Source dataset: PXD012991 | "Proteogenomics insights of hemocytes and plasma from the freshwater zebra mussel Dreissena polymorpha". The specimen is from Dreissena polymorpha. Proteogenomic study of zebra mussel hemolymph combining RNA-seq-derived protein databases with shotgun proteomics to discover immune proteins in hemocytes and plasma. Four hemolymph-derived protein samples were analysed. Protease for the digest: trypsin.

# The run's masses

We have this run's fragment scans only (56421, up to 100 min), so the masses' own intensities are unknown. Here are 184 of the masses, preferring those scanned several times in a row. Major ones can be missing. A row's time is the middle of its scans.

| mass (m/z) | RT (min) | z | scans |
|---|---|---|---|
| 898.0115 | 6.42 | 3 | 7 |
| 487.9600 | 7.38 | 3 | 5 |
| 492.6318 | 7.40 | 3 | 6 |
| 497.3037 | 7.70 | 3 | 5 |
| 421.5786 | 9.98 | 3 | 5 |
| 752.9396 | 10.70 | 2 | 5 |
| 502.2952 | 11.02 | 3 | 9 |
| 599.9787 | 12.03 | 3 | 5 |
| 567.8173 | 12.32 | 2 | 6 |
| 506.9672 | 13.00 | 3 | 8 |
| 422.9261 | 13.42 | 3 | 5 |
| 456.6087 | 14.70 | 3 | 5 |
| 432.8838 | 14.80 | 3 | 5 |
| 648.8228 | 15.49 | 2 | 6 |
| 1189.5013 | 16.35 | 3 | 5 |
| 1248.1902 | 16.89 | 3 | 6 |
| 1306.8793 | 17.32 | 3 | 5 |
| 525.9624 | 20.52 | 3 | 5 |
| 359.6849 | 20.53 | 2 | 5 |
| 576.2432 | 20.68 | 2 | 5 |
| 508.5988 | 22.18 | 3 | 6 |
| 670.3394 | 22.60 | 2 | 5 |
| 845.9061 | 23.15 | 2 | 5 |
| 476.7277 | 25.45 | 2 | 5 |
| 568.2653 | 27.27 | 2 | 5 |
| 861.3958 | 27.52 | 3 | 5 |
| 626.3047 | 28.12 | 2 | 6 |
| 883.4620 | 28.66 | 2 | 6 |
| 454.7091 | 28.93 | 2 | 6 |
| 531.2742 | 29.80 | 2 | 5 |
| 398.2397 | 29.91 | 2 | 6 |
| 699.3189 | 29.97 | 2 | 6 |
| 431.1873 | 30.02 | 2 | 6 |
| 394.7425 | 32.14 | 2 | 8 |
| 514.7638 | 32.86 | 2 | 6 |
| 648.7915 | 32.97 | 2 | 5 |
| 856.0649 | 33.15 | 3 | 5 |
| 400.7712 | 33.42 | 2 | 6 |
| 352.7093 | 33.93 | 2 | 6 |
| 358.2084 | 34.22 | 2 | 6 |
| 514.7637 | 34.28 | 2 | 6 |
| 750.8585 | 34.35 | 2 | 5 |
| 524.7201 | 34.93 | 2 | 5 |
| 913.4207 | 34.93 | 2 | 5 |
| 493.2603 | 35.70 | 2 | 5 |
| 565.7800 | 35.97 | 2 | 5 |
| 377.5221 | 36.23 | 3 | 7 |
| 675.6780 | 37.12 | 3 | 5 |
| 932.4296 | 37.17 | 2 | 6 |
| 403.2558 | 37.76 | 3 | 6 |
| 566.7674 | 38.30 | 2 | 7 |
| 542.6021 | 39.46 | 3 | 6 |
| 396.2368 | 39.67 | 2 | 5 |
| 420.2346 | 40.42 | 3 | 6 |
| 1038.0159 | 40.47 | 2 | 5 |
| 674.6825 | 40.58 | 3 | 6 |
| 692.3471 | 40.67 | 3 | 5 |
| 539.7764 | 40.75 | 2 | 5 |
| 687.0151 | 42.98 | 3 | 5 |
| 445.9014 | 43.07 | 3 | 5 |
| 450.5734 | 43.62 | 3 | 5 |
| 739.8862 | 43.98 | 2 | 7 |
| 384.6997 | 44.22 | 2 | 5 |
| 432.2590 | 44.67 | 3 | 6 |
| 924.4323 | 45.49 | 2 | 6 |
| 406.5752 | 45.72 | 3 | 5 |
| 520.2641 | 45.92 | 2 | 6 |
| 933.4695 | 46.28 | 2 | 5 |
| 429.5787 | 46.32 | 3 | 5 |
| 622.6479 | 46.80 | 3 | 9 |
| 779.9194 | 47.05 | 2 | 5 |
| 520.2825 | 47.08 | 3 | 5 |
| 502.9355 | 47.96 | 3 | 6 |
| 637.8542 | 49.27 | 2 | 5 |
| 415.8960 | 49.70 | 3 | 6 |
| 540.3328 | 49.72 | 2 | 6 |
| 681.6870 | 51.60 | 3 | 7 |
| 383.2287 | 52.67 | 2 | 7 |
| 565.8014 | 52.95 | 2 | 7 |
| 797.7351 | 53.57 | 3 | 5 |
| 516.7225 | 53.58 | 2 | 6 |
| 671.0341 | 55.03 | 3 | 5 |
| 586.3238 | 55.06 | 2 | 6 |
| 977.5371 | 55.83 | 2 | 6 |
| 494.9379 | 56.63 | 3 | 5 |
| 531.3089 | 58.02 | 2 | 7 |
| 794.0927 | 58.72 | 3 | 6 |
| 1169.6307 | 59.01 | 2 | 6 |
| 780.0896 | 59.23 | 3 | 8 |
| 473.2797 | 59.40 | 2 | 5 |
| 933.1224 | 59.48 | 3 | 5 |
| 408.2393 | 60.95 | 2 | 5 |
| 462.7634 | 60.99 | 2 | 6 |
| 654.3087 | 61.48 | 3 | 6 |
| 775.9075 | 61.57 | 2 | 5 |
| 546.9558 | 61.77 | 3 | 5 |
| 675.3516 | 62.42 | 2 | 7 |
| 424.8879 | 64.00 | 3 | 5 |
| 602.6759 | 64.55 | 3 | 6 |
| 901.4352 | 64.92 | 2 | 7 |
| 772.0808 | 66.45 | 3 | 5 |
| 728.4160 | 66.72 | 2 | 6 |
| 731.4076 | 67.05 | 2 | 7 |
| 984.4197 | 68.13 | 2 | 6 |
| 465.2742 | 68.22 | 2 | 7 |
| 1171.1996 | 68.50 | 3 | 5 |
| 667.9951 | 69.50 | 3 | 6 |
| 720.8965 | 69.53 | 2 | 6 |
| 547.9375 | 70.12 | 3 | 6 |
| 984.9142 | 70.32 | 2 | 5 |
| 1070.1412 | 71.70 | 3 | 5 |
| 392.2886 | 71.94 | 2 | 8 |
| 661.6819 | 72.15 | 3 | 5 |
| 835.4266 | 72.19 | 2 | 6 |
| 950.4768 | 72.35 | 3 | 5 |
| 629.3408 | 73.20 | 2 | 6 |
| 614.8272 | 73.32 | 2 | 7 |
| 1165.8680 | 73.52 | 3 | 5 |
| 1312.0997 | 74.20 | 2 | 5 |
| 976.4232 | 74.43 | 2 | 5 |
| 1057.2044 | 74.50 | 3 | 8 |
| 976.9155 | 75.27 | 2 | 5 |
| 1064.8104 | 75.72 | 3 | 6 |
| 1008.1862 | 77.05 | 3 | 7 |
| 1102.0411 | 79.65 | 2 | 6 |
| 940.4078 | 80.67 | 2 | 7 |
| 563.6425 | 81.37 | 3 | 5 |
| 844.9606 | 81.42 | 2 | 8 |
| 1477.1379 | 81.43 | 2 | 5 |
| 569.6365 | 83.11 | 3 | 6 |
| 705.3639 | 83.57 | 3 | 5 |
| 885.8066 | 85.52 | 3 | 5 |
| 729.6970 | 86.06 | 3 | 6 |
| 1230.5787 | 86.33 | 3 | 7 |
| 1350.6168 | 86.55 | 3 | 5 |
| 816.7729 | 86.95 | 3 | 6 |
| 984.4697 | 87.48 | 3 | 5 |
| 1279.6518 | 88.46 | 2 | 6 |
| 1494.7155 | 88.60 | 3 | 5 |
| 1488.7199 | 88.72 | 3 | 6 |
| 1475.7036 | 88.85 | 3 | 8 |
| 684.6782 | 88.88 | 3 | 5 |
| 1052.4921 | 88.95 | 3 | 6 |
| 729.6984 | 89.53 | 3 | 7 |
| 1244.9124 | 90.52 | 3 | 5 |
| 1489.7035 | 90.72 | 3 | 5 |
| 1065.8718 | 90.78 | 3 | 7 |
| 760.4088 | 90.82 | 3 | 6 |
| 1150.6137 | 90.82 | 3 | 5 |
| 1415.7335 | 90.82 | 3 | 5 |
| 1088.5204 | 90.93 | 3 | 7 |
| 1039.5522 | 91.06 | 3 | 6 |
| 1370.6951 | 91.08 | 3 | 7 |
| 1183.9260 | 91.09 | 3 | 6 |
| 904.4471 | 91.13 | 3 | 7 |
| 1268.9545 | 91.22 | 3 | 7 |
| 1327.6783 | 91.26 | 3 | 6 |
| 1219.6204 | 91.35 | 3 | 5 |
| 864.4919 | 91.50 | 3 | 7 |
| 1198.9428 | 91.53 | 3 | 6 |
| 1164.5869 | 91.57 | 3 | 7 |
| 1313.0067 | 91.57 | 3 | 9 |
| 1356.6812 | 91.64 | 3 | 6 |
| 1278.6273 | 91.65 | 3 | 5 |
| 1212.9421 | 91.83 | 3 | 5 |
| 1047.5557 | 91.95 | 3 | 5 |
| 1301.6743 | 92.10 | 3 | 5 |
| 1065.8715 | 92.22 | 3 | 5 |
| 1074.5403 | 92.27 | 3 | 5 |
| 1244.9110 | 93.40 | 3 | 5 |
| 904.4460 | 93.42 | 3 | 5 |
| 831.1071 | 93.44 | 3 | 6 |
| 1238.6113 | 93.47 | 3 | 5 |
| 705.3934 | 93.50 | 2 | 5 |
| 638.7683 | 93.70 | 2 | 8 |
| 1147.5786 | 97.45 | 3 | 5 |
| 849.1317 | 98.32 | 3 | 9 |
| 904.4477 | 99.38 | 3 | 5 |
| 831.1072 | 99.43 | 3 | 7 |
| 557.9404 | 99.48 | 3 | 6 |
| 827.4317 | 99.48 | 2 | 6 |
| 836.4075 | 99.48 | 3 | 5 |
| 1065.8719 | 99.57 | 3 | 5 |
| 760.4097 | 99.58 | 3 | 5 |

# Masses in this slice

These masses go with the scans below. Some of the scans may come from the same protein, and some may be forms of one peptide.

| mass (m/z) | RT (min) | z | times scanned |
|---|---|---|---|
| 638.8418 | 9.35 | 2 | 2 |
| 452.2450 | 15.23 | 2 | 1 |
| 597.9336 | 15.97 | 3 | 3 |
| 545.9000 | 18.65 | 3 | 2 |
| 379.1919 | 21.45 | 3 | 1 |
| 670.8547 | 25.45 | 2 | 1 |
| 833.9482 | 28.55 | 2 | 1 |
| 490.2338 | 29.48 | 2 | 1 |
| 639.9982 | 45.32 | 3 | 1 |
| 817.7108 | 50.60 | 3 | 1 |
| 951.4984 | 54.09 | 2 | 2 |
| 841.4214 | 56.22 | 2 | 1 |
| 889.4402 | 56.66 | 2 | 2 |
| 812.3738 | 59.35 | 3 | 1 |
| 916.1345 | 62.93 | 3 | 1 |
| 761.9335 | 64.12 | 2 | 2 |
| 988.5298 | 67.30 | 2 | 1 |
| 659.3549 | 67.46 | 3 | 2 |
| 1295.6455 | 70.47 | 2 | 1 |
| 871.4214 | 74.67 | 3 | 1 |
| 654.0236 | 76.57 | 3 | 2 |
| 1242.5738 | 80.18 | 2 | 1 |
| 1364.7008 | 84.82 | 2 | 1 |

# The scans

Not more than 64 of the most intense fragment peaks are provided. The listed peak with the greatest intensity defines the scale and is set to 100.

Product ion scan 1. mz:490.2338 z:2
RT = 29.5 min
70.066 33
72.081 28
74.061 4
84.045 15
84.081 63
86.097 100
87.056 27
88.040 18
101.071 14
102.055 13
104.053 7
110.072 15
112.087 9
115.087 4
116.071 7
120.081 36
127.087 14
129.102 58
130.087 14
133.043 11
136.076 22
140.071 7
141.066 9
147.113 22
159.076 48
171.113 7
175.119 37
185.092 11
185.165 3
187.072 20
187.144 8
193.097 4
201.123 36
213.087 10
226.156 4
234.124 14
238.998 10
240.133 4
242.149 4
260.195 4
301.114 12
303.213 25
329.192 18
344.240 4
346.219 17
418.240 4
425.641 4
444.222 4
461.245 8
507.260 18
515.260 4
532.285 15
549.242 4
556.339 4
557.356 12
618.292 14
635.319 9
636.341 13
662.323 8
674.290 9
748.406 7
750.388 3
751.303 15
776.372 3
Peaks accounted for: [(175.119, "y1+ +R"), (346.219, "y2+ +K(+43.01)"), (461.245, "y3+ +D"), (532.285, "y4+ +A"), (187.072, "b2+ +DA"), (301.114, "b3+ +N"), (329.192, "y2-NH3+"), (444.222, "y3-NH3+"), (515.260, "y4-NH3+"), (662.323, "y5-NH3+"), (776.372, "y6-NH3+"), (88.040, "a1+"), (159.076, "a2+"), (87.056, "immonium N"), (112.087, "immonium R-NH3"), (120.081, "immonium F")]
Sequence: DANFADK(+43.01)R
Confidence: fairly high, 90%

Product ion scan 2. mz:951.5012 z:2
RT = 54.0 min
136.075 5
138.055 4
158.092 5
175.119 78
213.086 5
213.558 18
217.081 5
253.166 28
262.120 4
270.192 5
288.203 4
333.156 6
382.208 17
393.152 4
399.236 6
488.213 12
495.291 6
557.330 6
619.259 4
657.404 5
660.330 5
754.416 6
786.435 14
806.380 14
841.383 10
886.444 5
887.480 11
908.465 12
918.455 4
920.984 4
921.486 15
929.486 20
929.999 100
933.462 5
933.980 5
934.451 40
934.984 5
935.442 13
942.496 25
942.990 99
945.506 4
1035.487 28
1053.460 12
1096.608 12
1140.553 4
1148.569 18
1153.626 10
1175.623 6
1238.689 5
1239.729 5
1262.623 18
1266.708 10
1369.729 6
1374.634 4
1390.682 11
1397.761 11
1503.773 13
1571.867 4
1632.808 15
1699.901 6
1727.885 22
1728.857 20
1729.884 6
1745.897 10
Peaks accounted for: [(175.119, "y1+ +R"), (806.380, "y7+"), (934.451, "y9+ +GA"), (1035.487, "y10+ +T"), (1148.569, "y11+ +L"), (1262.623, "y12+ +N"), (1390.682, "y13+ +Q"), (1503.773, "y14+ +L"), (1632.808, "y15+ +E"), (270.192, "b2+ +LR"), (399.236, "b3+ +E"), (754.416, "b6+ +LQN"), (1096.608, "b10+"), (1153.626, "b11+ +G"), (1266.708, "b12+ +I"), (1397.761, "b13+ +M"), (1727.885, "b16+ +NSE"), (158.092, "y1-NH3+"), (488.213, "y4-NH3+"), (619.259, "y5-NH3+"), (886.444, "y16-NH3++"), (253.166, "b2-NH3+"), (382.208, "b3-NH3+"), (495.291, "b4-NH3+"), (942.496, "prec-H2O++"), (942.990, "prec-NH3++"), (217.081, "internal-SE")]
Sequence: LRELQNLTGAGIMNSER
Confidence: high, 99%

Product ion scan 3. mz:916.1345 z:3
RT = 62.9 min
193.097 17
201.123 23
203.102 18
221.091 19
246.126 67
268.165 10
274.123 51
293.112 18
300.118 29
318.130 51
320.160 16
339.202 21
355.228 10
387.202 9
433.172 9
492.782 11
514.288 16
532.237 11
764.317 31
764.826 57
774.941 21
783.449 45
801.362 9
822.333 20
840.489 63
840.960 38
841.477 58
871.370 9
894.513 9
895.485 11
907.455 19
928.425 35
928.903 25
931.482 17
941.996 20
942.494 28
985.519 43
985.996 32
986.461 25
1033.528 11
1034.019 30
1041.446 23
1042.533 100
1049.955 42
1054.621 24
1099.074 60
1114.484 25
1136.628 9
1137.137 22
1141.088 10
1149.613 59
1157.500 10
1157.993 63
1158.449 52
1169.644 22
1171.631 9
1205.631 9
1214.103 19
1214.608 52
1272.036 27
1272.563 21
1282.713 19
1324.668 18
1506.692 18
Peaks accounted for: [(355.228, "y6++"), (840.489, "y7+ +M"), (783.449, "y13++"), (840.960, "y14++ +D"), (941.996, "y16++ +SD"), (985.519, "y17++ +S"), (1042.533, "y18++ +N"), (1099.074, "y19++ +I"), (1149.613, "y20++ +T"), (1214.103, "y21++ +E"), (320.160, "b3+ +VGY"), (774.941, "y13-NH3++"), (1033.528, "y18-H2O++"), (1034.019, "y18-NH3++"), (1141.088, "y20-NH3++"), (532.237, "b5-H2O+"), (942.494, "y16++ M+1"), (1214.608, "y21++ M+1")]
Sequence: VGYETINSSDDQILKQDMPPALRR
Confidence: fairly high, 90%

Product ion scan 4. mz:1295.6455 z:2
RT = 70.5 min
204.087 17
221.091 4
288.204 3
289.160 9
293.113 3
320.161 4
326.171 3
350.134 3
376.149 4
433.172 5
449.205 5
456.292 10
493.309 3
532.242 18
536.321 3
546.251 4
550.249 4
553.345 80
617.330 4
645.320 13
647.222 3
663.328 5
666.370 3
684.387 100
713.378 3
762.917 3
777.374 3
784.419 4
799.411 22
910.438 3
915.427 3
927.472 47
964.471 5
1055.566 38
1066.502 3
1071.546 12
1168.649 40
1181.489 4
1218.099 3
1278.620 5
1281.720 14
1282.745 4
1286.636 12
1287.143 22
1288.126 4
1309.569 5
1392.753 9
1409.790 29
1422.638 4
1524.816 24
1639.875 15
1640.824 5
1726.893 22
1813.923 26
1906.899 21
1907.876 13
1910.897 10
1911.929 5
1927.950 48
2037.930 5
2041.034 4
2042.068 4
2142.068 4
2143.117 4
Relative to scan 3, the neutral mass is about 156.11 Da lighter. The peaks in common include scan 3's b3+. Moved by the same mass, divided by the ion's charge: that scan's y7+ to 684.387 (y6+ here), y14++ to 762.917 (y13++ here), y18++ to 964.471 (y17++ here), y20++ to 1071.546 (y19++ here).
Peaks accounted for: [(288.204, "y2+ +LR"), (456.292, "y4+ +PA"), (553.345, "y5+ +P"), (684.387, "y6+ +M"), (799.411, "y7+ +D"), (927.472, "y8+ +Q"), (1055.566, "y9+ +K"), (1168.649, "y10+ +L"), (1281.720, "y11+ +I"), (1409.790, "y12+ +Q"), (1524.816, "y13+ +D"), (762.917, "y13++"), (1726.893, "y15+ +SD"), (1813.923, "y16+ +S"), (1927.950, "y17+ +N"), (964.471, "y17++"), (2041.034, "y18+ +I"), (2142.068, "y19+ +T"), (1071.546, "y19++"), (320.161, "b3+ +VGY"), (449.205, "b4+ +E"), (550.249, "b5+ +T"), (663.328, "b6+ +I"), (777.374, "b7+ +N"), (1181.489, "b11+"), (1309.569, "b12+ +Q"), (1422.638, "b13+ +I"), (1906.899, "b17+"), (2037.930, "b18+ +M"), (536.321, "y5-NH3+"), (910.438, "y8-NH3+"), (1392.753, "y12-NH3+"), (532.242, "b5-H2O+"), (645.320, "b6-H2O+"), (1286.636, "prec-H2O++"), (1287.143, "prec-NH3++"), (221.091, "internal-GY"), (293.113, "internal-YE"), (350.134, "internal-GYE")]
Sequence: VGYETINSSDDQILKQDMPPALR
Confidence: high, 99%

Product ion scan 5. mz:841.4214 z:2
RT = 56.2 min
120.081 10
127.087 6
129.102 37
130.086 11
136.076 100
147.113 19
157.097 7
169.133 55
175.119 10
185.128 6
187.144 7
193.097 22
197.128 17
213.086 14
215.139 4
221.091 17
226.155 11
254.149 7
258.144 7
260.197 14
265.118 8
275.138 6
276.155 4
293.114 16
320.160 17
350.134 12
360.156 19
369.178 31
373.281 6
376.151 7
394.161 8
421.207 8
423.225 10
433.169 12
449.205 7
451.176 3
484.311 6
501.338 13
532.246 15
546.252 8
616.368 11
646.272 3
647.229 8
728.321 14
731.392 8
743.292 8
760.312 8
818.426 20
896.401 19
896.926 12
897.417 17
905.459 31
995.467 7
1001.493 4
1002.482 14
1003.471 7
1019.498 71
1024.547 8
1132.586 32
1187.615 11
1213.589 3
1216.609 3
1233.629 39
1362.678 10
Relative to scan 4, the neutral mass is about 908.45 Da lighter. Recurring here: scan 4's b3+ and b4+. Moved by the same mass: scan 4's y9+ to 147.113 (y1+ here), y10+ to 260.197 (y2+ here), y11+ to 373.281 (y3+ here), y12+ to 501.338 (y4+ here), y13+ to 616.368 (y5+ here).
Peaks accounted for: [(147.113, "y1+ +K"), (260.197, "y2+ +L"), (373.281, "y3+ +I"), (501.338, "y4+ +Q"), (616.368, "y5+ +D"), (731.392, "y6+ +D"), (818.426, "y7+ +S"), (905.459, "y8+ +S"), (1019.498, "y9+ +N"), (1132.586, "y10+ +I"), (1233.629, "y11+ +T"), (1362.678, "y12+ +E"), (157.097, "b2+ +VG"), (320.160, "b3+ +Y"), (449.205, "b4+ +E"), (130.086, "y1-NH3+"), (484.311, "y4-NH3+"), (1001.493, "y9-H2O+"), (1002.482, "y9-NH3+"), (1216.609, "y11-NH3+"), (532.246, "b5-H2O+"), (129.102, "a2+"), (421.207, "a4+"), (187.144, "internal-TI-CO"), (193.097, "internal-GY-CO"), (197.128, "internal-TI-H2O"), (215.139, "internal-TI"), (221.091, "internal-GY"), (265.118, "internal-YE-CO"), (293.114, "internal-YE"), (350.134, "internal-GYE"), (376.151, "internal-YET-H2O"), (394.161, "internal-YET"), (136.076, "immonium Y")]
Sequence: VGYETINSSDDQILK
Confidence: high, 99%

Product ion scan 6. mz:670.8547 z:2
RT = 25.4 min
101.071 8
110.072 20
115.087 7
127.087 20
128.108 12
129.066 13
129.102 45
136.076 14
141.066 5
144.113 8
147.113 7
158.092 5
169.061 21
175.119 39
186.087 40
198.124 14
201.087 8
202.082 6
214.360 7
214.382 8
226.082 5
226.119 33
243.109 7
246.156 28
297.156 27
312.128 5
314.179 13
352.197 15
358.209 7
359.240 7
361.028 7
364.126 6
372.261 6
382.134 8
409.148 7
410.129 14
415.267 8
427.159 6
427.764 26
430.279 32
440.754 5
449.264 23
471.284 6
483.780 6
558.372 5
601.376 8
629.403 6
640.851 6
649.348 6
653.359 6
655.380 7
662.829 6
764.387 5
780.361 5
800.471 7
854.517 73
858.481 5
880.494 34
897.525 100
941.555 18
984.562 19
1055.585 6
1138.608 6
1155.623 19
Peaks accounted for: [(175.119, "y1+ +R"), (246.156, "y2+ +A"), (359.240, "y3+ +I"), (430.279, "y4+ +A"), (601.376, "y5+ +K(+43.01)"), (800.471, "y7+ +QA"), (897.525, "y8+ +P"), (449.264, "y8++"), (984.562, "y9+ +S"), (1155.623, "y11+ +GN"), (186.087, "b2+ +GQ"), (243.109, "b3+ +G"), (880.494, "y8-NH3+"), (440.754, "y8-NH3++"), (483.780, "y9-H2O++"), (169.061, "b2-NH3+"), (226.082, "b3-NH3+"), (427.159, "b5-NH3+"), (158.092, "a2+"), (198.124, "internal-PQ-CO"), (202.082, "internal-NS"), (226.119, "internal-PQ"), (297.156, "internal-PQA"), (101.071, "immonium Q")]
Sequence: GQGNSPQAK(+43.01)AIAR
Confidence: medium, 80%

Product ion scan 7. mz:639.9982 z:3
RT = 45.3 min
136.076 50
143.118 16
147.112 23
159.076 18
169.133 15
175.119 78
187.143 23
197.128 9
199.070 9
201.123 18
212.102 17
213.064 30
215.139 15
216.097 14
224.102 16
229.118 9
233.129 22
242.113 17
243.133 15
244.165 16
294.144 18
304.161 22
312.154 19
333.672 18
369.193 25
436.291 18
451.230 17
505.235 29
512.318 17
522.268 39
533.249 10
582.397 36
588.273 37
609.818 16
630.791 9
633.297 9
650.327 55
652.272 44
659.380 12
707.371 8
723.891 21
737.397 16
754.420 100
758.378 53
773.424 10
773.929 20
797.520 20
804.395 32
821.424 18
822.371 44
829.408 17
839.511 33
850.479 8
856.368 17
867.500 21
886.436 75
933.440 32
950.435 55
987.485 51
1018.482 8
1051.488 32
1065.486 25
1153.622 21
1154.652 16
Compared with scan 2, the neutral mass is about 15.98 Da heavier. Recurring here: that scan's b6+, b11+ and y1+. Moved by the same mass: that scan's y7+ to 822.371, y9+ to 950.435, y10+ to 1051.488.
Peaks accounted for: [(175.119, "y1+ +R"), (304.161, "y2+ +E"), (505.235, "y4+ +NS"), (652.272, "y5+ +M(+15.99)"), (822.371, "y7+ +GI"), (950.435, "y9+ +GA"), (1051.488, "y10+ +T"), (512.318, "b4+"), (754.420, "b6+ +QN"), (867.500, "b7+ +L"), (1153.622, "b11+"), (707.371, "b13++ +IM(+15.99)"), (588.273, "y5-CH4SO+"), (758.378, "y7-CH4SO+"), (886.436, "y9-CH4SO+"), (987.485, "y10-CH4SO+"), (737.397, "b6-NH3+"), (850.479, "b7-NH3+"), (839.511, "a7+")]
Sequence: LRELQNLTGAGIM(+15.99)NSER
Confidence: high, 99%

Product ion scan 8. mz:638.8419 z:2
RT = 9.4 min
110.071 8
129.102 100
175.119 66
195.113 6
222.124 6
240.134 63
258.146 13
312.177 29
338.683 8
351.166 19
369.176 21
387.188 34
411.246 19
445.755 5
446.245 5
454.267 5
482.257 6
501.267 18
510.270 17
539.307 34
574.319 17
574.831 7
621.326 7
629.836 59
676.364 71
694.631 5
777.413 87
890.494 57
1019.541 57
Peaks accounted for: [(175.119, "y1+ +R"), (312.177, "y2+ +H"), (411.246, "y3+ +V"), (539.307, "y4+ +Q"), (676.364, "y5+ +H"), (338.683, "y5++"), (777.413, "y6+ +T"), (890.494, "y7+ +L"), (445.755, "y7++"), (1019.541, "y8+ +E"), (510.270, "y8++"), (574.319, "y9++ +K"), (258.146, "b2+ +EK"), (387.188, "b3+ +E"), (501.267, "y8-H2O++"), (240.134, "b2-H2O+"), (369.176, "b3-H2O+"), (482.257, "b4-H2O+"), (629.836, "prec-H2O++"), (110.071, "immonium H")]
Sequence: EKELTHQVHR
Confidence: high, 99%

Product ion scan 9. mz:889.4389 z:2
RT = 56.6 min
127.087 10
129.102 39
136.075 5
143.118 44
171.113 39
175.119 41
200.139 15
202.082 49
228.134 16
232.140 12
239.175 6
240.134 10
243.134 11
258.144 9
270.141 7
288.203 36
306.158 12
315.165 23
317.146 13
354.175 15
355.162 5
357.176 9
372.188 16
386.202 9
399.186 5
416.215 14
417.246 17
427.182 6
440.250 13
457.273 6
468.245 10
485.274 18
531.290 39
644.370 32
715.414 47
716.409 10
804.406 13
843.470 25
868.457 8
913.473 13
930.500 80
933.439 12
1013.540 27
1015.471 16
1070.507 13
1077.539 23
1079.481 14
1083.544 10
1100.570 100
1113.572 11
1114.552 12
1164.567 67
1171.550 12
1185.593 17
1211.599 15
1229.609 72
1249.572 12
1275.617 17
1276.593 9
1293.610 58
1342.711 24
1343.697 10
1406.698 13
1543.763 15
Peaks accounted for: [(175.119, "y1+ +R"), (288.203, "y2+ +L"), (417.246, "y3+ +E"), (531.290, "y4+ +N"), (644.370, "y5+ +L"), (715.414, "y6+ +A"), (843.470, "y7+ +Q"), (930.500, "y8+ +S"), (1077.539, "y9+ +M(+15.99)"), (1164.567, "y10+ +S"), (1293.610, "y11+ +E"), (1406.698, "y12+ +L"), (171.113, "b2+ +AV"), (258.144, "b3+ +S"), (372.188, "b4+ +N"), (485.274, "b5+ +L"), (913.473, "y8-NH3+"), (1013.540, "y9-CH4SO+"), (1100.570, "y10-CH4SO+"), (1229.609, "y11-CH4SO+"), (1276.593, "y11-NH3+"), (1543.763, "y14-CH4SO+"), (240.134, "b3-H2O+"), (354.175, "b4-H2O+"), (355.162, "b4-NH3+"), (468.245, "b5-NH3+"), (1070.507, "b11-CH4SO+"), (143.118, "a2+"), (457.273, "a5+"), (200.139, "internal-NL-CO"), (202.082, "internal-SN"), (228.134, "internal-NL"), (243.134, "internal-LE"), (315.165, "internal-SNL"), (357.176, "internal-NLE")]
Sequence: AVSNLESM(+15.99)SQALNELR
Confidence: high, 99%

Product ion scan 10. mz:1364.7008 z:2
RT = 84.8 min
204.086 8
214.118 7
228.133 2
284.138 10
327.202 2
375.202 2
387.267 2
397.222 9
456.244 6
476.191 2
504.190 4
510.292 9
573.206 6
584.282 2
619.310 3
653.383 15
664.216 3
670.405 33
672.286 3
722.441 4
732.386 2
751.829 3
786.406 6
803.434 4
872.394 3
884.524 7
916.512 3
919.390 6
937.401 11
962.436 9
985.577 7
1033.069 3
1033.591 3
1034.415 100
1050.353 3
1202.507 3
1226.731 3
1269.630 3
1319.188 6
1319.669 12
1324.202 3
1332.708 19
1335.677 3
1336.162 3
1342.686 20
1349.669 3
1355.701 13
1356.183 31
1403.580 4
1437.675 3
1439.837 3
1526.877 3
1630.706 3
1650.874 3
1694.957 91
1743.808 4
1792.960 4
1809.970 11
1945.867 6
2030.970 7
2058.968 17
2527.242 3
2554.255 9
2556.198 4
Peaks accounted for: [(510.292, "y4+"), (722.441, "y6+ +LV"), (1269.630, "y10+"), (214.118, "b2+ +NV"), (327.202, "b3+ +L"), (456.244, "b4+ +E"), (619.310, "b5+ +Y"), (732.386, "b6+ +L"), (803.434, "b7+ +A"), (916.512, "b8+ +I"), (786.406, "b7-NH3+"), (1332.708, "prec-CH4SO++"), (1355.701, "prec-H2O++"), (1356.183, "prec-NH3++")]
Sequence: NVLEYLAITEVVDRM(+15.99)EDLVTYVK
Confidence: fairly high, 90%

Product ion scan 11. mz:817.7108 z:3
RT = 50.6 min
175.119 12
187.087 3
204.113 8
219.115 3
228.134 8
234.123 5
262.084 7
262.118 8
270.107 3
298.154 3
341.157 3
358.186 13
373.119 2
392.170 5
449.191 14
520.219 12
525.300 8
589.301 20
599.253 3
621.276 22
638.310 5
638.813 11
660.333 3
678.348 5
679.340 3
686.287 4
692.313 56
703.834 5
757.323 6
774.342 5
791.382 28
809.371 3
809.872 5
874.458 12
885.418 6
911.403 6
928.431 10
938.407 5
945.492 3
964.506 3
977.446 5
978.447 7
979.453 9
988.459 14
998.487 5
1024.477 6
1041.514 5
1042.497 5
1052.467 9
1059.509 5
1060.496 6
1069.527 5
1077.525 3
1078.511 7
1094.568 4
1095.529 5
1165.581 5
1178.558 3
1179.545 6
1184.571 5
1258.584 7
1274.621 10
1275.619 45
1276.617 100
Peaks accounted for: no ion series assigned
Sequence: unknown

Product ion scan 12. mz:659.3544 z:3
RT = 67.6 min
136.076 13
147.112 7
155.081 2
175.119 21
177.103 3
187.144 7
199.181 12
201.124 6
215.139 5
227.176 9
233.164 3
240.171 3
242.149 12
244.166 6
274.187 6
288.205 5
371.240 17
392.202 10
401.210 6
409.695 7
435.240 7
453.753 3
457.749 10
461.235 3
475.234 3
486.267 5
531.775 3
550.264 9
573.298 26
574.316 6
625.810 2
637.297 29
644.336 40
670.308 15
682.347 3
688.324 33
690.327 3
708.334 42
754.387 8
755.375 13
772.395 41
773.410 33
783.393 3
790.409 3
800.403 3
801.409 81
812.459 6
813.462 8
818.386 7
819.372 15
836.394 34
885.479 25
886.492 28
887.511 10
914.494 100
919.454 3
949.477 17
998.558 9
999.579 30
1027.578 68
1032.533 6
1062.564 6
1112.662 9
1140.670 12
Peaks accounted for: [(175.119, "y1+ +R"), (288.205, "y2+ +L"), (435.240, "y3+ +M(+15.99)"), (550.264, "y4+ +D"), (637.297, "y5+ +S"), (708.334, "y6+ +A"), (836.394, "y7+ +Q"), (949.477, "y8+ +L"), (1062.564, "y9+ +L"), (688.324, "b6+"), (801.409, "b7+ +I"), (401.210, "b7++"), (914.494, "b8+ +L"), (457.749, "b8++"), (1027.578, "b9+ +L"), (1140.670, "b10+ +L"), (371.240, "y3-CH4SO+"), (486.267, "y4-CH4SO+"), (573.298, "y5-CH4SO+"), (644.336, "y6-CH4SO+"), (690.327, "y6-H2O+"), (772.395, "y7-CH4SO+"), (818.386, "y7-H2O+"), (819.372, "y7-NH3+"), (409.695, "y7-H2O++"), (885.479, "y8-CH4SO+"), (998.558, "y9-CH4SO+"), (670.308, "b6-H2O+"), (783.393, "b7-H2O+"), (392.202, "b7-H2O++"), (773.410, "a7+"), (999.579, "a9+"), (1112.662, "a10+"), (199.181, "internal-IL-CO"), (201.124, "internal-SI"), (227.176, "internal-IL"), (242.149, "internal-LQ")]
Sequence: RVEESSILLLQASDM(+15.99)LR
Confidence: high, 99%

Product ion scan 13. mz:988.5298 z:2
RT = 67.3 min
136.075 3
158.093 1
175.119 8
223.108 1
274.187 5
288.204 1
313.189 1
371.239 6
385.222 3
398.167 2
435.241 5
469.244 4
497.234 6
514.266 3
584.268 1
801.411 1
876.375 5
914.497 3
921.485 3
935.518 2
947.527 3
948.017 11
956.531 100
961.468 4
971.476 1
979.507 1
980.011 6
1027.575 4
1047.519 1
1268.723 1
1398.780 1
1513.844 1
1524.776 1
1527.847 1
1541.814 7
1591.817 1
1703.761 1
Same neutral mass as scan 12, in a different charge state and at about the same time. Recurring here: that scan's b7+, b8+, b9+, y1+, y2+ and y3+.
Peaks accounted for: [(175.119, "y1+ +R"), (288.204, "y2+ +L"), (435.241, "y3+ +M(+15.99)"), (1591.817, "y14+"), (385.222, "b3+ +RVE"), (514.266, "b4+ +E"), (801.411, "b7+ +SSI"), (914.497, "b8+ +L"), (1027.575, "b9+ +L"), (1268.723, "b11+ +LQ"), (1541.814, "b14+ +ASD"), (158.093, "y1-NH3+"), (371.239, "y3-CH4SO+"), (1527.847, "y14-CH4SO+"), (497.234, "b4-NH3+"), (584.268, "b5-NH3+"), (1524.776, "b14-NH3+"), (956.531, "prec-CH4SO++"), (979.507, "prec-H2O++"), (980.011, "prec-NH3++"), (313.189, "internal-LQA")]
Sequence: RVEESSILLLQASDM(+15.99)LR
Confidence: high, 99%

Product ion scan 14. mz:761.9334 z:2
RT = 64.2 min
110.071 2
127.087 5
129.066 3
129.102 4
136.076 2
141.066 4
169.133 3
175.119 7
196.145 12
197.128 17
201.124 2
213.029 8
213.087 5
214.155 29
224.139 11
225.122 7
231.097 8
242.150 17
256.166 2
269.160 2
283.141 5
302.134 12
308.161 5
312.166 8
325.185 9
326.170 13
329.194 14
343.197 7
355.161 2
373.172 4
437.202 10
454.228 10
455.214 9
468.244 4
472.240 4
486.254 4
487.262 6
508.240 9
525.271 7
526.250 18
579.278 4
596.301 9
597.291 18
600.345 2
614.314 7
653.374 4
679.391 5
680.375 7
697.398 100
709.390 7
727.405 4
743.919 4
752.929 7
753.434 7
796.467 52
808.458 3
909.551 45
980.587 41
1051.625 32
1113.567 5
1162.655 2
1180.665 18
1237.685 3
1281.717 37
Peaks accounted for: [(175.119, "y1+ +R"), (329.194, "y3+ +PG"), (487.262, "y5+ +GT"), (600.345, "y6+ +L"), (697.398, "y7+ +P"), (796.467, "y8+ +V"), (909.551, "y9+ +I"), (980.587, "y10+ +A"), (1051.625, "y11+ +A"), (1180.665, "y12+ +E"), (1281.717, "y13+ +T"), (242.150, "b2+ +QL"), (343.197, "b3+ +T"), (472.240, "b4+ +E"), (614.314, "b6+ +AA"), (727.405, "b7+ +I"), (312.166, "y3-NH3+"), (679.391, "y7-H2O+"), (680.375, "y7-NH3+"), (1162.655, "y12-H2O+"), (224.139, "b2-H2O+"), (225.122, "b2-NH3+"), (325.185, "b3-H2O+"), (326.170, "b3-NH3+"), (454.228, "b4-H2O+"), (455.214, "b4-NH3+"), (525.271, "b5-H2O+"), (526.250, "b5-NH3+"), (596.301, "b6-H2O+"), (597.291, "b6-NH3+"), (709.390, "b7-H2O+"), (808.458, "b8-H2O+"), (214.155, "a2+"), (752.929, "prec-H2O++"), (169.133, "internal-VP-CO"), (197.128, "internal-VP"), (213.087, "internal-TE-H2O"), (231.097, "internal-TE"), (256.166, "internal-AAI"), (302.134, "internal-TEA"), (373.172, "internal-TEAA"), (753.434, "prec-H2O++ M+1")]
Sequence: QLTEAAIVPLGTPGR
Confidence: high, 99%

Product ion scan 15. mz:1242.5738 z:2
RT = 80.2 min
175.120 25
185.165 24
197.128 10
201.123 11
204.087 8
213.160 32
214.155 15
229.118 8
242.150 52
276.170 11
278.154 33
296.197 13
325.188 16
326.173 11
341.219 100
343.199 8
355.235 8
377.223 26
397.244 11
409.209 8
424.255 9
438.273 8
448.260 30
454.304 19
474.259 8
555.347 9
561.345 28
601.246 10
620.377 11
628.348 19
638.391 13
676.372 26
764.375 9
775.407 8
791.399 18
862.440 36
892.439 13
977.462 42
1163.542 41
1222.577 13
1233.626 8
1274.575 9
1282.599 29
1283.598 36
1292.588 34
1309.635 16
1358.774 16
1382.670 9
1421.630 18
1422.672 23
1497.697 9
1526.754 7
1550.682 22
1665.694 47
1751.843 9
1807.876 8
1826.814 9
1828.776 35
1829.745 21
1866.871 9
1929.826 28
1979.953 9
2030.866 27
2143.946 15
Peaks accounted for: [(278.154, "y2+ +MK"), (377.223, "y3+ +V"), (448.260, "y4+ +A"), (561.345, "y5+ +L"), (676.372, "y6+ +D"), (791.399, "y7+ +D"), (862.440, "y8+ +A"), (977.462, "y9+ +D"), (1163.542, "y10+ +W"), (1292.588, "y11+ +E"), (1421.630, "y12+ +E"), (1550.682, "y13+ +E"), (1665.694, "y14+ +D"), (1828.776, "y15+ +Y"), (1929.826, "y16+ +T"), (2030.866, "y17+ +T"), (2143.946, "y18+ +L"), (213.160, "b2+ +VL"), (341.219, "b3+ +Q"), (454.304, "b4+ +L"), (555.347, "b5+ +T"), (1274.575, "y11-H2O+"), (638.391, "b6-H2O+"), (185.165, "a2+"), (201.123, "internal-DL-CO"), (214.155, "internal-LQ-CO"), (229.118, "internal-DL"), (242.150, "internal-LQ"), (325.188, "internal-QLT-H2O"), (343.199, "internal-QLT"), (355.235, "internal-LQL")]
Sequence: VLQLTTYDEEEWDADDLAVMK
Confidence: high, 99%

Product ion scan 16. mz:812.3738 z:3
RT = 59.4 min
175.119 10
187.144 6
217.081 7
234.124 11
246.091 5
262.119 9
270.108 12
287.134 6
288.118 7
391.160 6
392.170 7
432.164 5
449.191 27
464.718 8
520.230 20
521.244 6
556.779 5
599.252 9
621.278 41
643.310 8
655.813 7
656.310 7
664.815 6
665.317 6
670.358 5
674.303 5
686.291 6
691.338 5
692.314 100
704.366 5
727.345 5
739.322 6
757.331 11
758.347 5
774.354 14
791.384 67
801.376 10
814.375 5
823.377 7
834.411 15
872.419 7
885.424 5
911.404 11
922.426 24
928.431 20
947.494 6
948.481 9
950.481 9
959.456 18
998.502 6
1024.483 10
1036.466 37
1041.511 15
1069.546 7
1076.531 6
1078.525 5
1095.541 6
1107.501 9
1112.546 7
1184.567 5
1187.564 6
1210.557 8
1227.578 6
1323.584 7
Peaks accounted for: [(175.119, "y1+ +R"), (392.170, "y3+ +GC(+57.02)"), (449.191, "y4+ +G"), (520.230, "y5+ +A"), (621.278, "y6+ +T"), (692.314, "y7+ +A"), (791.384, "y8+ +V"), (922.426, "y9+ +M"), (1036.466, "y10+ +N"), (1107.501, "y11+ +A"), (1323.584, "y13+ +DT"), (262.119, "b2+ +NF"), (391.160, "b3+ +E"), (599.252, "b5+ +AH"), (686.291, "b6+ +S"), (757.331, "b7+ +A"), (928.431, "b8+ +K(+43.01)"), (464.718, "b8++"), (1041.511, "b9+ +L"), (1112.546, "b10+ +A"), (556.779, "b10++"), (1227.578, "b11+ +D"), (664.815, "b12++ +T"), (872.419, "b16++"), (432.164, "y4-NH3+"), (674.303, "y7-H2O+"), (774.354, "y8-NH3+"), (739.322, "b7-H2O+"), (911.404, "b8-NH3+"), (1024.483, "b9-NH3+"), (1210.557, "b11-NH3+"), (655.813, "b12-H2O++"), (656.310, "b12-NH3++"), (691.338, "b13-H2O++"), (814.375, "b15-NH3++"), (234.124, "a2+"), (217.081, "internal-DT"), (246.091, "internal-NM"), (270.108, "internal-ADT-H2O"), (287.134, "internal-TAN"), (288.118, "internal-ADT"), (665.317, "b12++ M+1")]
Sequence: NFEAHSAK(+43.01)LADTANMVATAGGC(+57.02)R
Confidence: fairly high, 90%

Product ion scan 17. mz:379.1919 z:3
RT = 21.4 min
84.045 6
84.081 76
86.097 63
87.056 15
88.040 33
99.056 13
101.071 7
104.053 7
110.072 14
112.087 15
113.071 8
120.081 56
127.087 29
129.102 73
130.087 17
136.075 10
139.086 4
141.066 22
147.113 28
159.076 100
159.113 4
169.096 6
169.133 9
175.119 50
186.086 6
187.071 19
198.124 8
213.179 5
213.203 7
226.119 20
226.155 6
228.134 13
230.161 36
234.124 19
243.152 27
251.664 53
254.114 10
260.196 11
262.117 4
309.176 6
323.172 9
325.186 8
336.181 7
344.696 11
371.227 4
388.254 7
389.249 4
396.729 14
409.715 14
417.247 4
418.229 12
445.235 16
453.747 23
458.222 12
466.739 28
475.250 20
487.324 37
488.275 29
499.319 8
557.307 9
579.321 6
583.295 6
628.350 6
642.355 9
Peaks accounted for: [(175.119, "y1+ +R"), (251.664, "y3++ +K(+43.01)R"), (309.176, "y4++ +D"), (344.696, "y5++ +A"), (418.229, "y6++ +F"), (475.250, "y7++ +N"), (187.071, "b2+ +DA"), (243.152, "y3-NH3++"), (336.181, "y5-NH3++"), (409.715, "y6-NH3++"), (466.739, "y7-NH3++"), (88.040, "a1+"), (159.076, "a2+"), (87.056, "immonium N"), (112.087, "immonium R-NH3"), (120.081, "immonium F")]
Sequence: DANFADK(+43.01)RR
Confidence: fairly high, 85%

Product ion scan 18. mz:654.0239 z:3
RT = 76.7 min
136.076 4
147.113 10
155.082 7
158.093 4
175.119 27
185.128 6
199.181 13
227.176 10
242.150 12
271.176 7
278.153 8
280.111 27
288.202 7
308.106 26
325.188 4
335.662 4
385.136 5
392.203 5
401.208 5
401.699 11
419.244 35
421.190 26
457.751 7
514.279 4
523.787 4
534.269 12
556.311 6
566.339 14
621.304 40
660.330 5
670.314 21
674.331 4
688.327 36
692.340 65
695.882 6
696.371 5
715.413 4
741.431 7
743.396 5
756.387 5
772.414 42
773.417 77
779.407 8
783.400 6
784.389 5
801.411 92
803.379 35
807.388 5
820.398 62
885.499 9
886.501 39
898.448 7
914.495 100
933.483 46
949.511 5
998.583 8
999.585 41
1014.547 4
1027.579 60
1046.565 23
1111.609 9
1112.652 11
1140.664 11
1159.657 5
Against scan 12, the neutral mass is about 15.99 Da lighter. Recurring here: scan 12's b7+, b7++, b8+, b8++, b9+, b10+, y1+ and y2+. Shifted by that mass: scan 12's y3+ to 419.244, y4+ to 534.269, y5+ to 621.304, y6+ to 692.340, y7+ to 820.398.
Peaks accounted for: [(175.119, "y1+ +R"), (288.202, "y2+ +L"), (419.244, "y3+ +M"), (534.269, "y4+ +D"), (621.304, "y5+ +S"), (692.340, "y6+ +A"), (820.398, "y7+ +Q"), (933.483, "y8+ +L"), (1046.565, "y9+ +L"), (523.787, "y9++"), (1159.657, "y10+ +L"), (688.327, "b6+"), (801.411, "b7+ +I"), (401.208, "b7++"), (914.495, "b8+ +L"), (457.751, "b8++"), (1027.579, "b9+ +L"), (1140.664, "b10+ +L"), (158.093, "y1-NH3+"), (271.176, "y2-NH3+"), (674.331, "y6-H2O+"), (803.379, "y7-NH3+"), (401.699, "y7-H2O++"), (670.314, "b6-H2O+"), (335.662, "b6-H2O++"), (783.400, "b7-H2O+"), (784.389, "b7-NH3+"), (392.203, "b7-H2O++"), (660.330, "a6+"), (773.417, "a7+"), (886.501, "a8+"), (999.585, "a9+"), (199.181, "internal-IL-CO"), (227.176, "internal-IL"), (242.150, "internal-LQ")]
Sequence: RVEESSILLLQASDMLR
Confidence: high, 99%

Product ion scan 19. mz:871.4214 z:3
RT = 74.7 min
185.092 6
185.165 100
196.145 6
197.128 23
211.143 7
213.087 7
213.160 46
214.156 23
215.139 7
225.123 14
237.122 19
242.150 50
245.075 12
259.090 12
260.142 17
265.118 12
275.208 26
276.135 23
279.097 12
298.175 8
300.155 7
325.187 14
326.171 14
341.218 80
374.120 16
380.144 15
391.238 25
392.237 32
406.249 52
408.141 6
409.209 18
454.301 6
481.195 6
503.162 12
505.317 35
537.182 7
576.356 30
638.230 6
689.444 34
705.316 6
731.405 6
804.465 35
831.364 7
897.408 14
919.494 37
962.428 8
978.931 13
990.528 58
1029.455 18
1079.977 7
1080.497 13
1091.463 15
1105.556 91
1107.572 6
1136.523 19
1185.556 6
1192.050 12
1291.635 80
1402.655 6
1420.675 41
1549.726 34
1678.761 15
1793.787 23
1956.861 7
Relative to scan 15, this peptide measures about 128.11 Da heavier. The peaks in common include scan 15's b2+, b3+ and b4+. Shifted by that mass: that scan's y4+ to 576.356 (y5+ here), y5+ to 689.444 (y6+ here), y6+ to 804.465 (y7+ here), y7+ to 919.494 (y8+ here), y8+ to 990.528 (y9+ here).
Peaks accounted for: [(275.208, "y2+ +KK"), (406.249, "y3+ +M"), (505.317, "y4+ +V"), (576.356, "y5+ +A"), (689.444, "y6+ +L"), (804.465, "y7+ +D"), (919.494, "y8+ +D"), (990.528, "y9+ +A"), (1105.556, "y10+ +D"), (1291.635, "y11+ +W"), (1420.675, "y12+ +E"), (1549.726, "y13+ +E"), (1678.761, "y14+ +E"), (1793.787, "y15+ +D"), (897.408, "y15++"), (1956.861, "y16+ +Y"), (978.931, "y16++"), (1029.455, "y17++ +T"), (1079.977, "y18++ +T"), (1136.523, "y19++ +L"), (213.160, "b2+ +VL"), (341.218, "b3+ +Q"), (454.301, "b4+ +L"), (1402.655, "y12-H2O+"), (831.364, "y14-NH3++"), (1192.050, "y20-NH3++"), (185.165, "a2+"), (197.128, "internal-LT-H2O"), (214.156, "internal-LQ-CO"), (215.139, "internal-LT"), (237.122, "internal-TY-CO"), (242.150, "internal-LQ"), (245.075, "internal-DE"), (260.142, "internal-MK"), (265.118, "internal-TY"), (279.097, "internal-YD"), (300.155, "internal-DLA"), (374.120, "internal-DEE"), (380.144, "internal-TYD"), (408.141, "internal-YDE"), (481.195, "internal-TTYD"), (503.162, "internal-DEEE"), (537.182, "internal-YDEE")]
Sequence: VLQLTTYDEEEWDADDLAVMKK
Confidence: high, 99%

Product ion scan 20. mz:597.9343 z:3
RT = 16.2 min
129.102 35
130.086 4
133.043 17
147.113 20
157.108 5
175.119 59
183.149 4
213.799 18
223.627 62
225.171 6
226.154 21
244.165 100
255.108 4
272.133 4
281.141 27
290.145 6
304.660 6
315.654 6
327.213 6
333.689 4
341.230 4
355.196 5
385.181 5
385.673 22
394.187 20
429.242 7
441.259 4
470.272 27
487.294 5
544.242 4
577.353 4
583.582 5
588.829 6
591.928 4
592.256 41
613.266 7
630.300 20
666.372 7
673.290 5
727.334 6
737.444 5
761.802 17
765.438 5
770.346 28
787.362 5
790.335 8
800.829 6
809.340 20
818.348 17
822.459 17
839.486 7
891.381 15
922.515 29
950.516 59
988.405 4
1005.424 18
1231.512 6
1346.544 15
Peaks accounted for: [(175.119, "y1+ +R"), (290.145, "y2+ +D"), (223.627, "y3++ +R"), (281.141, "y4++ +D"), (787.362, "y6+ +PE"), (394.187, "y6++"), (761.802, "y12++"), (818.348, "y13++ +I"), (341.230, "b3+ +RIA"), (470.272, "b4+ +E"), (630.300, "b5+ +C(+57.02)"), (315.654, "b5++"), (790.335, "b6+ +C(+57.02)"), (891.381, "b7+ +T"), (1005.424, "b8+ +N"), (1231.512, "b10+ +PE"), (1346.544, "b11+ +D"), (809.340, "b13++ +RD"), (157.108, "y1-H2O+"), (272.133, "y2-H2O+"), (544.242, "y4-NH3+"), (673.290, "y5-NH3+"), (770.346, "y6-NH3+"), (385.181, "y6-H2O++"), (385.673, "y6-NH3++"), (613.266, "b5-NH3+"), (988.405, "b8-NH3+"), (800.829, "b13-NH3++"), (591.928, "prec-H2O+++"), (592.256, "prec-NH3+++"), (133.043, "immonium C(cam)")]
Sequence: RIAEC(+57.02)C(+57.02)TNPEDRDR
Confidence: high, 99%

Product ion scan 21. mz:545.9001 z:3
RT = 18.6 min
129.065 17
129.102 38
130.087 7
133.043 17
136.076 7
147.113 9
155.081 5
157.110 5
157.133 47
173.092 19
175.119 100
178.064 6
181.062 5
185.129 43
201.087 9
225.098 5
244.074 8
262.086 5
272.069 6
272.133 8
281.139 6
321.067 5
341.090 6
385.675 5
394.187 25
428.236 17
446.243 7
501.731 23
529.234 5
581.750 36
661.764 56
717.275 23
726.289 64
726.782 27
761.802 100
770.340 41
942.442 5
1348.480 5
Compared with scan 20, this peptide measures about 156.10 Da lighter. Recurring here: that scan's y1+, y4++, y6++ and y12++. Shifted by that mass: that scan's b3+ to 185.129 (b2+ here).
Peaks accounted for: [(175.119, "y1+ +R"), (446.243, "y3+ +RD"), (281.139, "y4++ +D"), (394.187, "y6++ +PE"), (501.731, "y8++ +TN"), (581.750, "y9++ +C(+57.02)"), (661.764, "y10++ +C(+57.02)"), (726.289, "y11++ +E"), (761.802, "y12++ +A"), (185.129, "b2+ +IA"), (157.110, "y1-H2O+"), (272.133, "y2-H2O+"), (428.236, "y3-H2O+"), (770.340, "y6-NH3+"), (385.675, "y6-NH3++"), (717.275, "b6-H2O+"), (157.133, "a2+"), (173.092, "internal-AE-CO"), (201.087, "internal-AE"), (244.074, "internal-C(+57.02)T-H2O"), (262.086, "internal-C(+57.02)T"), (321.067, "internal-C(+57.02)C(+57.02)"), (133.043, "immonium C(cam)")]
Sequence: IAEC(+57.02)C(+57.02)TNPEDRDR
Confidence: high, 99%

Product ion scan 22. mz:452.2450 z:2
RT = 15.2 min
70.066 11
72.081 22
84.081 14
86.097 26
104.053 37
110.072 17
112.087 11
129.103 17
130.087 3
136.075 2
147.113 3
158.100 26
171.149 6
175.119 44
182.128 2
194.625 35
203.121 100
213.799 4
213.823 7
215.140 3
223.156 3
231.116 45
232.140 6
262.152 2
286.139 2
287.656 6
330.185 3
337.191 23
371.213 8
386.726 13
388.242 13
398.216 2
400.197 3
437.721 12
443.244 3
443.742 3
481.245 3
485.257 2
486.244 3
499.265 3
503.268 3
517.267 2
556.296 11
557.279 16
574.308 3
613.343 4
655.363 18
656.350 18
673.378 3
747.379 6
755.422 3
Peaks accounted for: [(175.119, "y1+ +R"), (388.242, "y3+ +GR"), (503.268, "y4+ +D"), (574.308, "y5+ +A"), (287.656, "y5++"), (673.378, "y6+ +V"), (337.191, "y6++"), (386.726, "y7++ +V"), (231.116, "b2+ +MV"), (330.185, "b3+ +V"), (371.213, "y3-NH3+"), (485.257, "y4-H2O+"), (486.244, "y4-NH3+"), (556.296, "y5-H2O+"), (557.279, "y5-NH3+"), (655.363, "y6-H2O+"), (656.350, "y6-NH3+"), (755.422, "y7-NH3+"), (203.121, "a2+"), (443.244, "prec-H2O++"), (286.139, "internal-VAD"), (400.197, "internal-ADGR"), (72.081, "immonium V"), (104.053, "immonium M"), (112.087, "immonium R-NH3")]
Sequence: MVVADGRR
Confidence: high, 99%

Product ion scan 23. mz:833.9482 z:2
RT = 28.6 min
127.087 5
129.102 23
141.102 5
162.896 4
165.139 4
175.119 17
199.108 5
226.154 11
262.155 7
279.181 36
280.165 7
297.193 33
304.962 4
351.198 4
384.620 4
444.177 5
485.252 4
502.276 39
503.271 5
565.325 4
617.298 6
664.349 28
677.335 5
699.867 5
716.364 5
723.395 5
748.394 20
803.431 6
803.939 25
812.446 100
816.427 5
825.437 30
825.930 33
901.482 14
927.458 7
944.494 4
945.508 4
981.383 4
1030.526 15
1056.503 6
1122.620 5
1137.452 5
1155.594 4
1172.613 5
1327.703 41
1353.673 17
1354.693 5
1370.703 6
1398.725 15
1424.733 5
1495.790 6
Peaks accounted for: no ion series assigned
Sequence: no reliable match

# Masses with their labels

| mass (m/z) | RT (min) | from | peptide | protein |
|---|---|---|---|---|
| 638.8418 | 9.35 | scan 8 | EKELTHQVHR | Vinculin (A0A9D4N7T8) |
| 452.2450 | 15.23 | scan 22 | MVVADGRR | Vinculin (A0A9D4N7T8) |
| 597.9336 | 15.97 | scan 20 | RIAEC(+57.02)C(+57.02)TNPEDRDR | Vinculin (A0A9D4N7T8) |
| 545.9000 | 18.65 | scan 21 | IAEC(+57.02)C(+57.02)TNPEDRDR | Vinculin (A0A9D4N7T8) |
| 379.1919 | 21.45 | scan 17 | DANFADK(+43.01)RR | Vinculin (A0A9D4N7T8) |
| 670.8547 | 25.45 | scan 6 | GQGNSPQAK(+43.01)AIAR (uncertain) | Vinculin (A0A9D4N7T8), if the peptide is right |
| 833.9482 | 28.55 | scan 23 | unlabelled | - |
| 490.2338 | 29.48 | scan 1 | DANFADK(+43.01)R | Vinculin (A0A9D4N7T8) |
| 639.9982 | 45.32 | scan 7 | LRELQNLTGAGIM(+15.99)NSER | Vinculin (A0A9D4N7T8) |
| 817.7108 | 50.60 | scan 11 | unlabelled | - |
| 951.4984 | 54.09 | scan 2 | LRELQNLTGAGIMNSER | Vinculin (A0A9D4N7T8) |
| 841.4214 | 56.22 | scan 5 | VGYETINSSDDQILK | Vinculin (A0A9D4N7T8) |
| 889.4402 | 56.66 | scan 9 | AVSNLESM(+15.99)SQALNELR | Vinculin (A0A9D4N7T8) |
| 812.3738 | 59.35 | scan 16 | NFEAHSAK(+43.01)LADTANMVATAGGC(+57.02)R | Vinculin (A0A9D4N7T8) |
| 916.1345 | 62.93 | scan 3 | VGYETINSSDDQILKQDMPPALRR | Vinculin (A0A9D4N7T8) |
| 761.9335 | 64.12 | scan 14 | QLTEAAIVPLGTPGR | Vinculin (A0A9D4N7T8) |
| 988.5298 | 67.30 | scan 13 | RVEESSILLLQASDM(+15.99)LR | Vinculin (A0A9D4N7T8) |
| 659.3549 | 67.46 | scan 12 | RVEESSILLLQASDM(+15.99)LR | Vinculin (A0A9D4N7T8) |
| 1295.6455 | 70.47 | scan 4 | VGYETINSSDDQILKQDMPPALR | Vinculin (A0A9D4N7T8) |
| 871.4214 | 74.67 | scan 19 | VLQLTTYDEEEWDADDLAVMKK | Vinculin (A0A9D4N7T8) |
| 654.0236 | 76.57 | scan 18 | RVEESSILLLQASDMLR | Vinculin (A0A9D4N7T8) |
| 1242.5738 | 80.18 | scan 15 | VLQLTTYDEEEWDADDLAVMK | Vinculin (A0A9D4N7T8) |
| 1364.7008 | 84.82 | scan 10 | NVLEYLAITEVVDRM(+15.99)EDLVTYVK | Vinculin (A0A9D4N7T8) |

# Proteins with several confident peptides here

- Scans 1, 2, 3, 4, 5, 7, 8, 9, 10, 12, 13, 14, 15, 16, 17, 18, 19, 20, 21 and 22: 17 peptides of Vinculin (DPMN_012852, A0A9D4N7T8). These scans cover residues 37-76, 120-142, 159-168, 226-247, 287-300, 304-319, 340-356, 394-401 and 481-527 of its 1009 residues. Scan 6 may belong here too.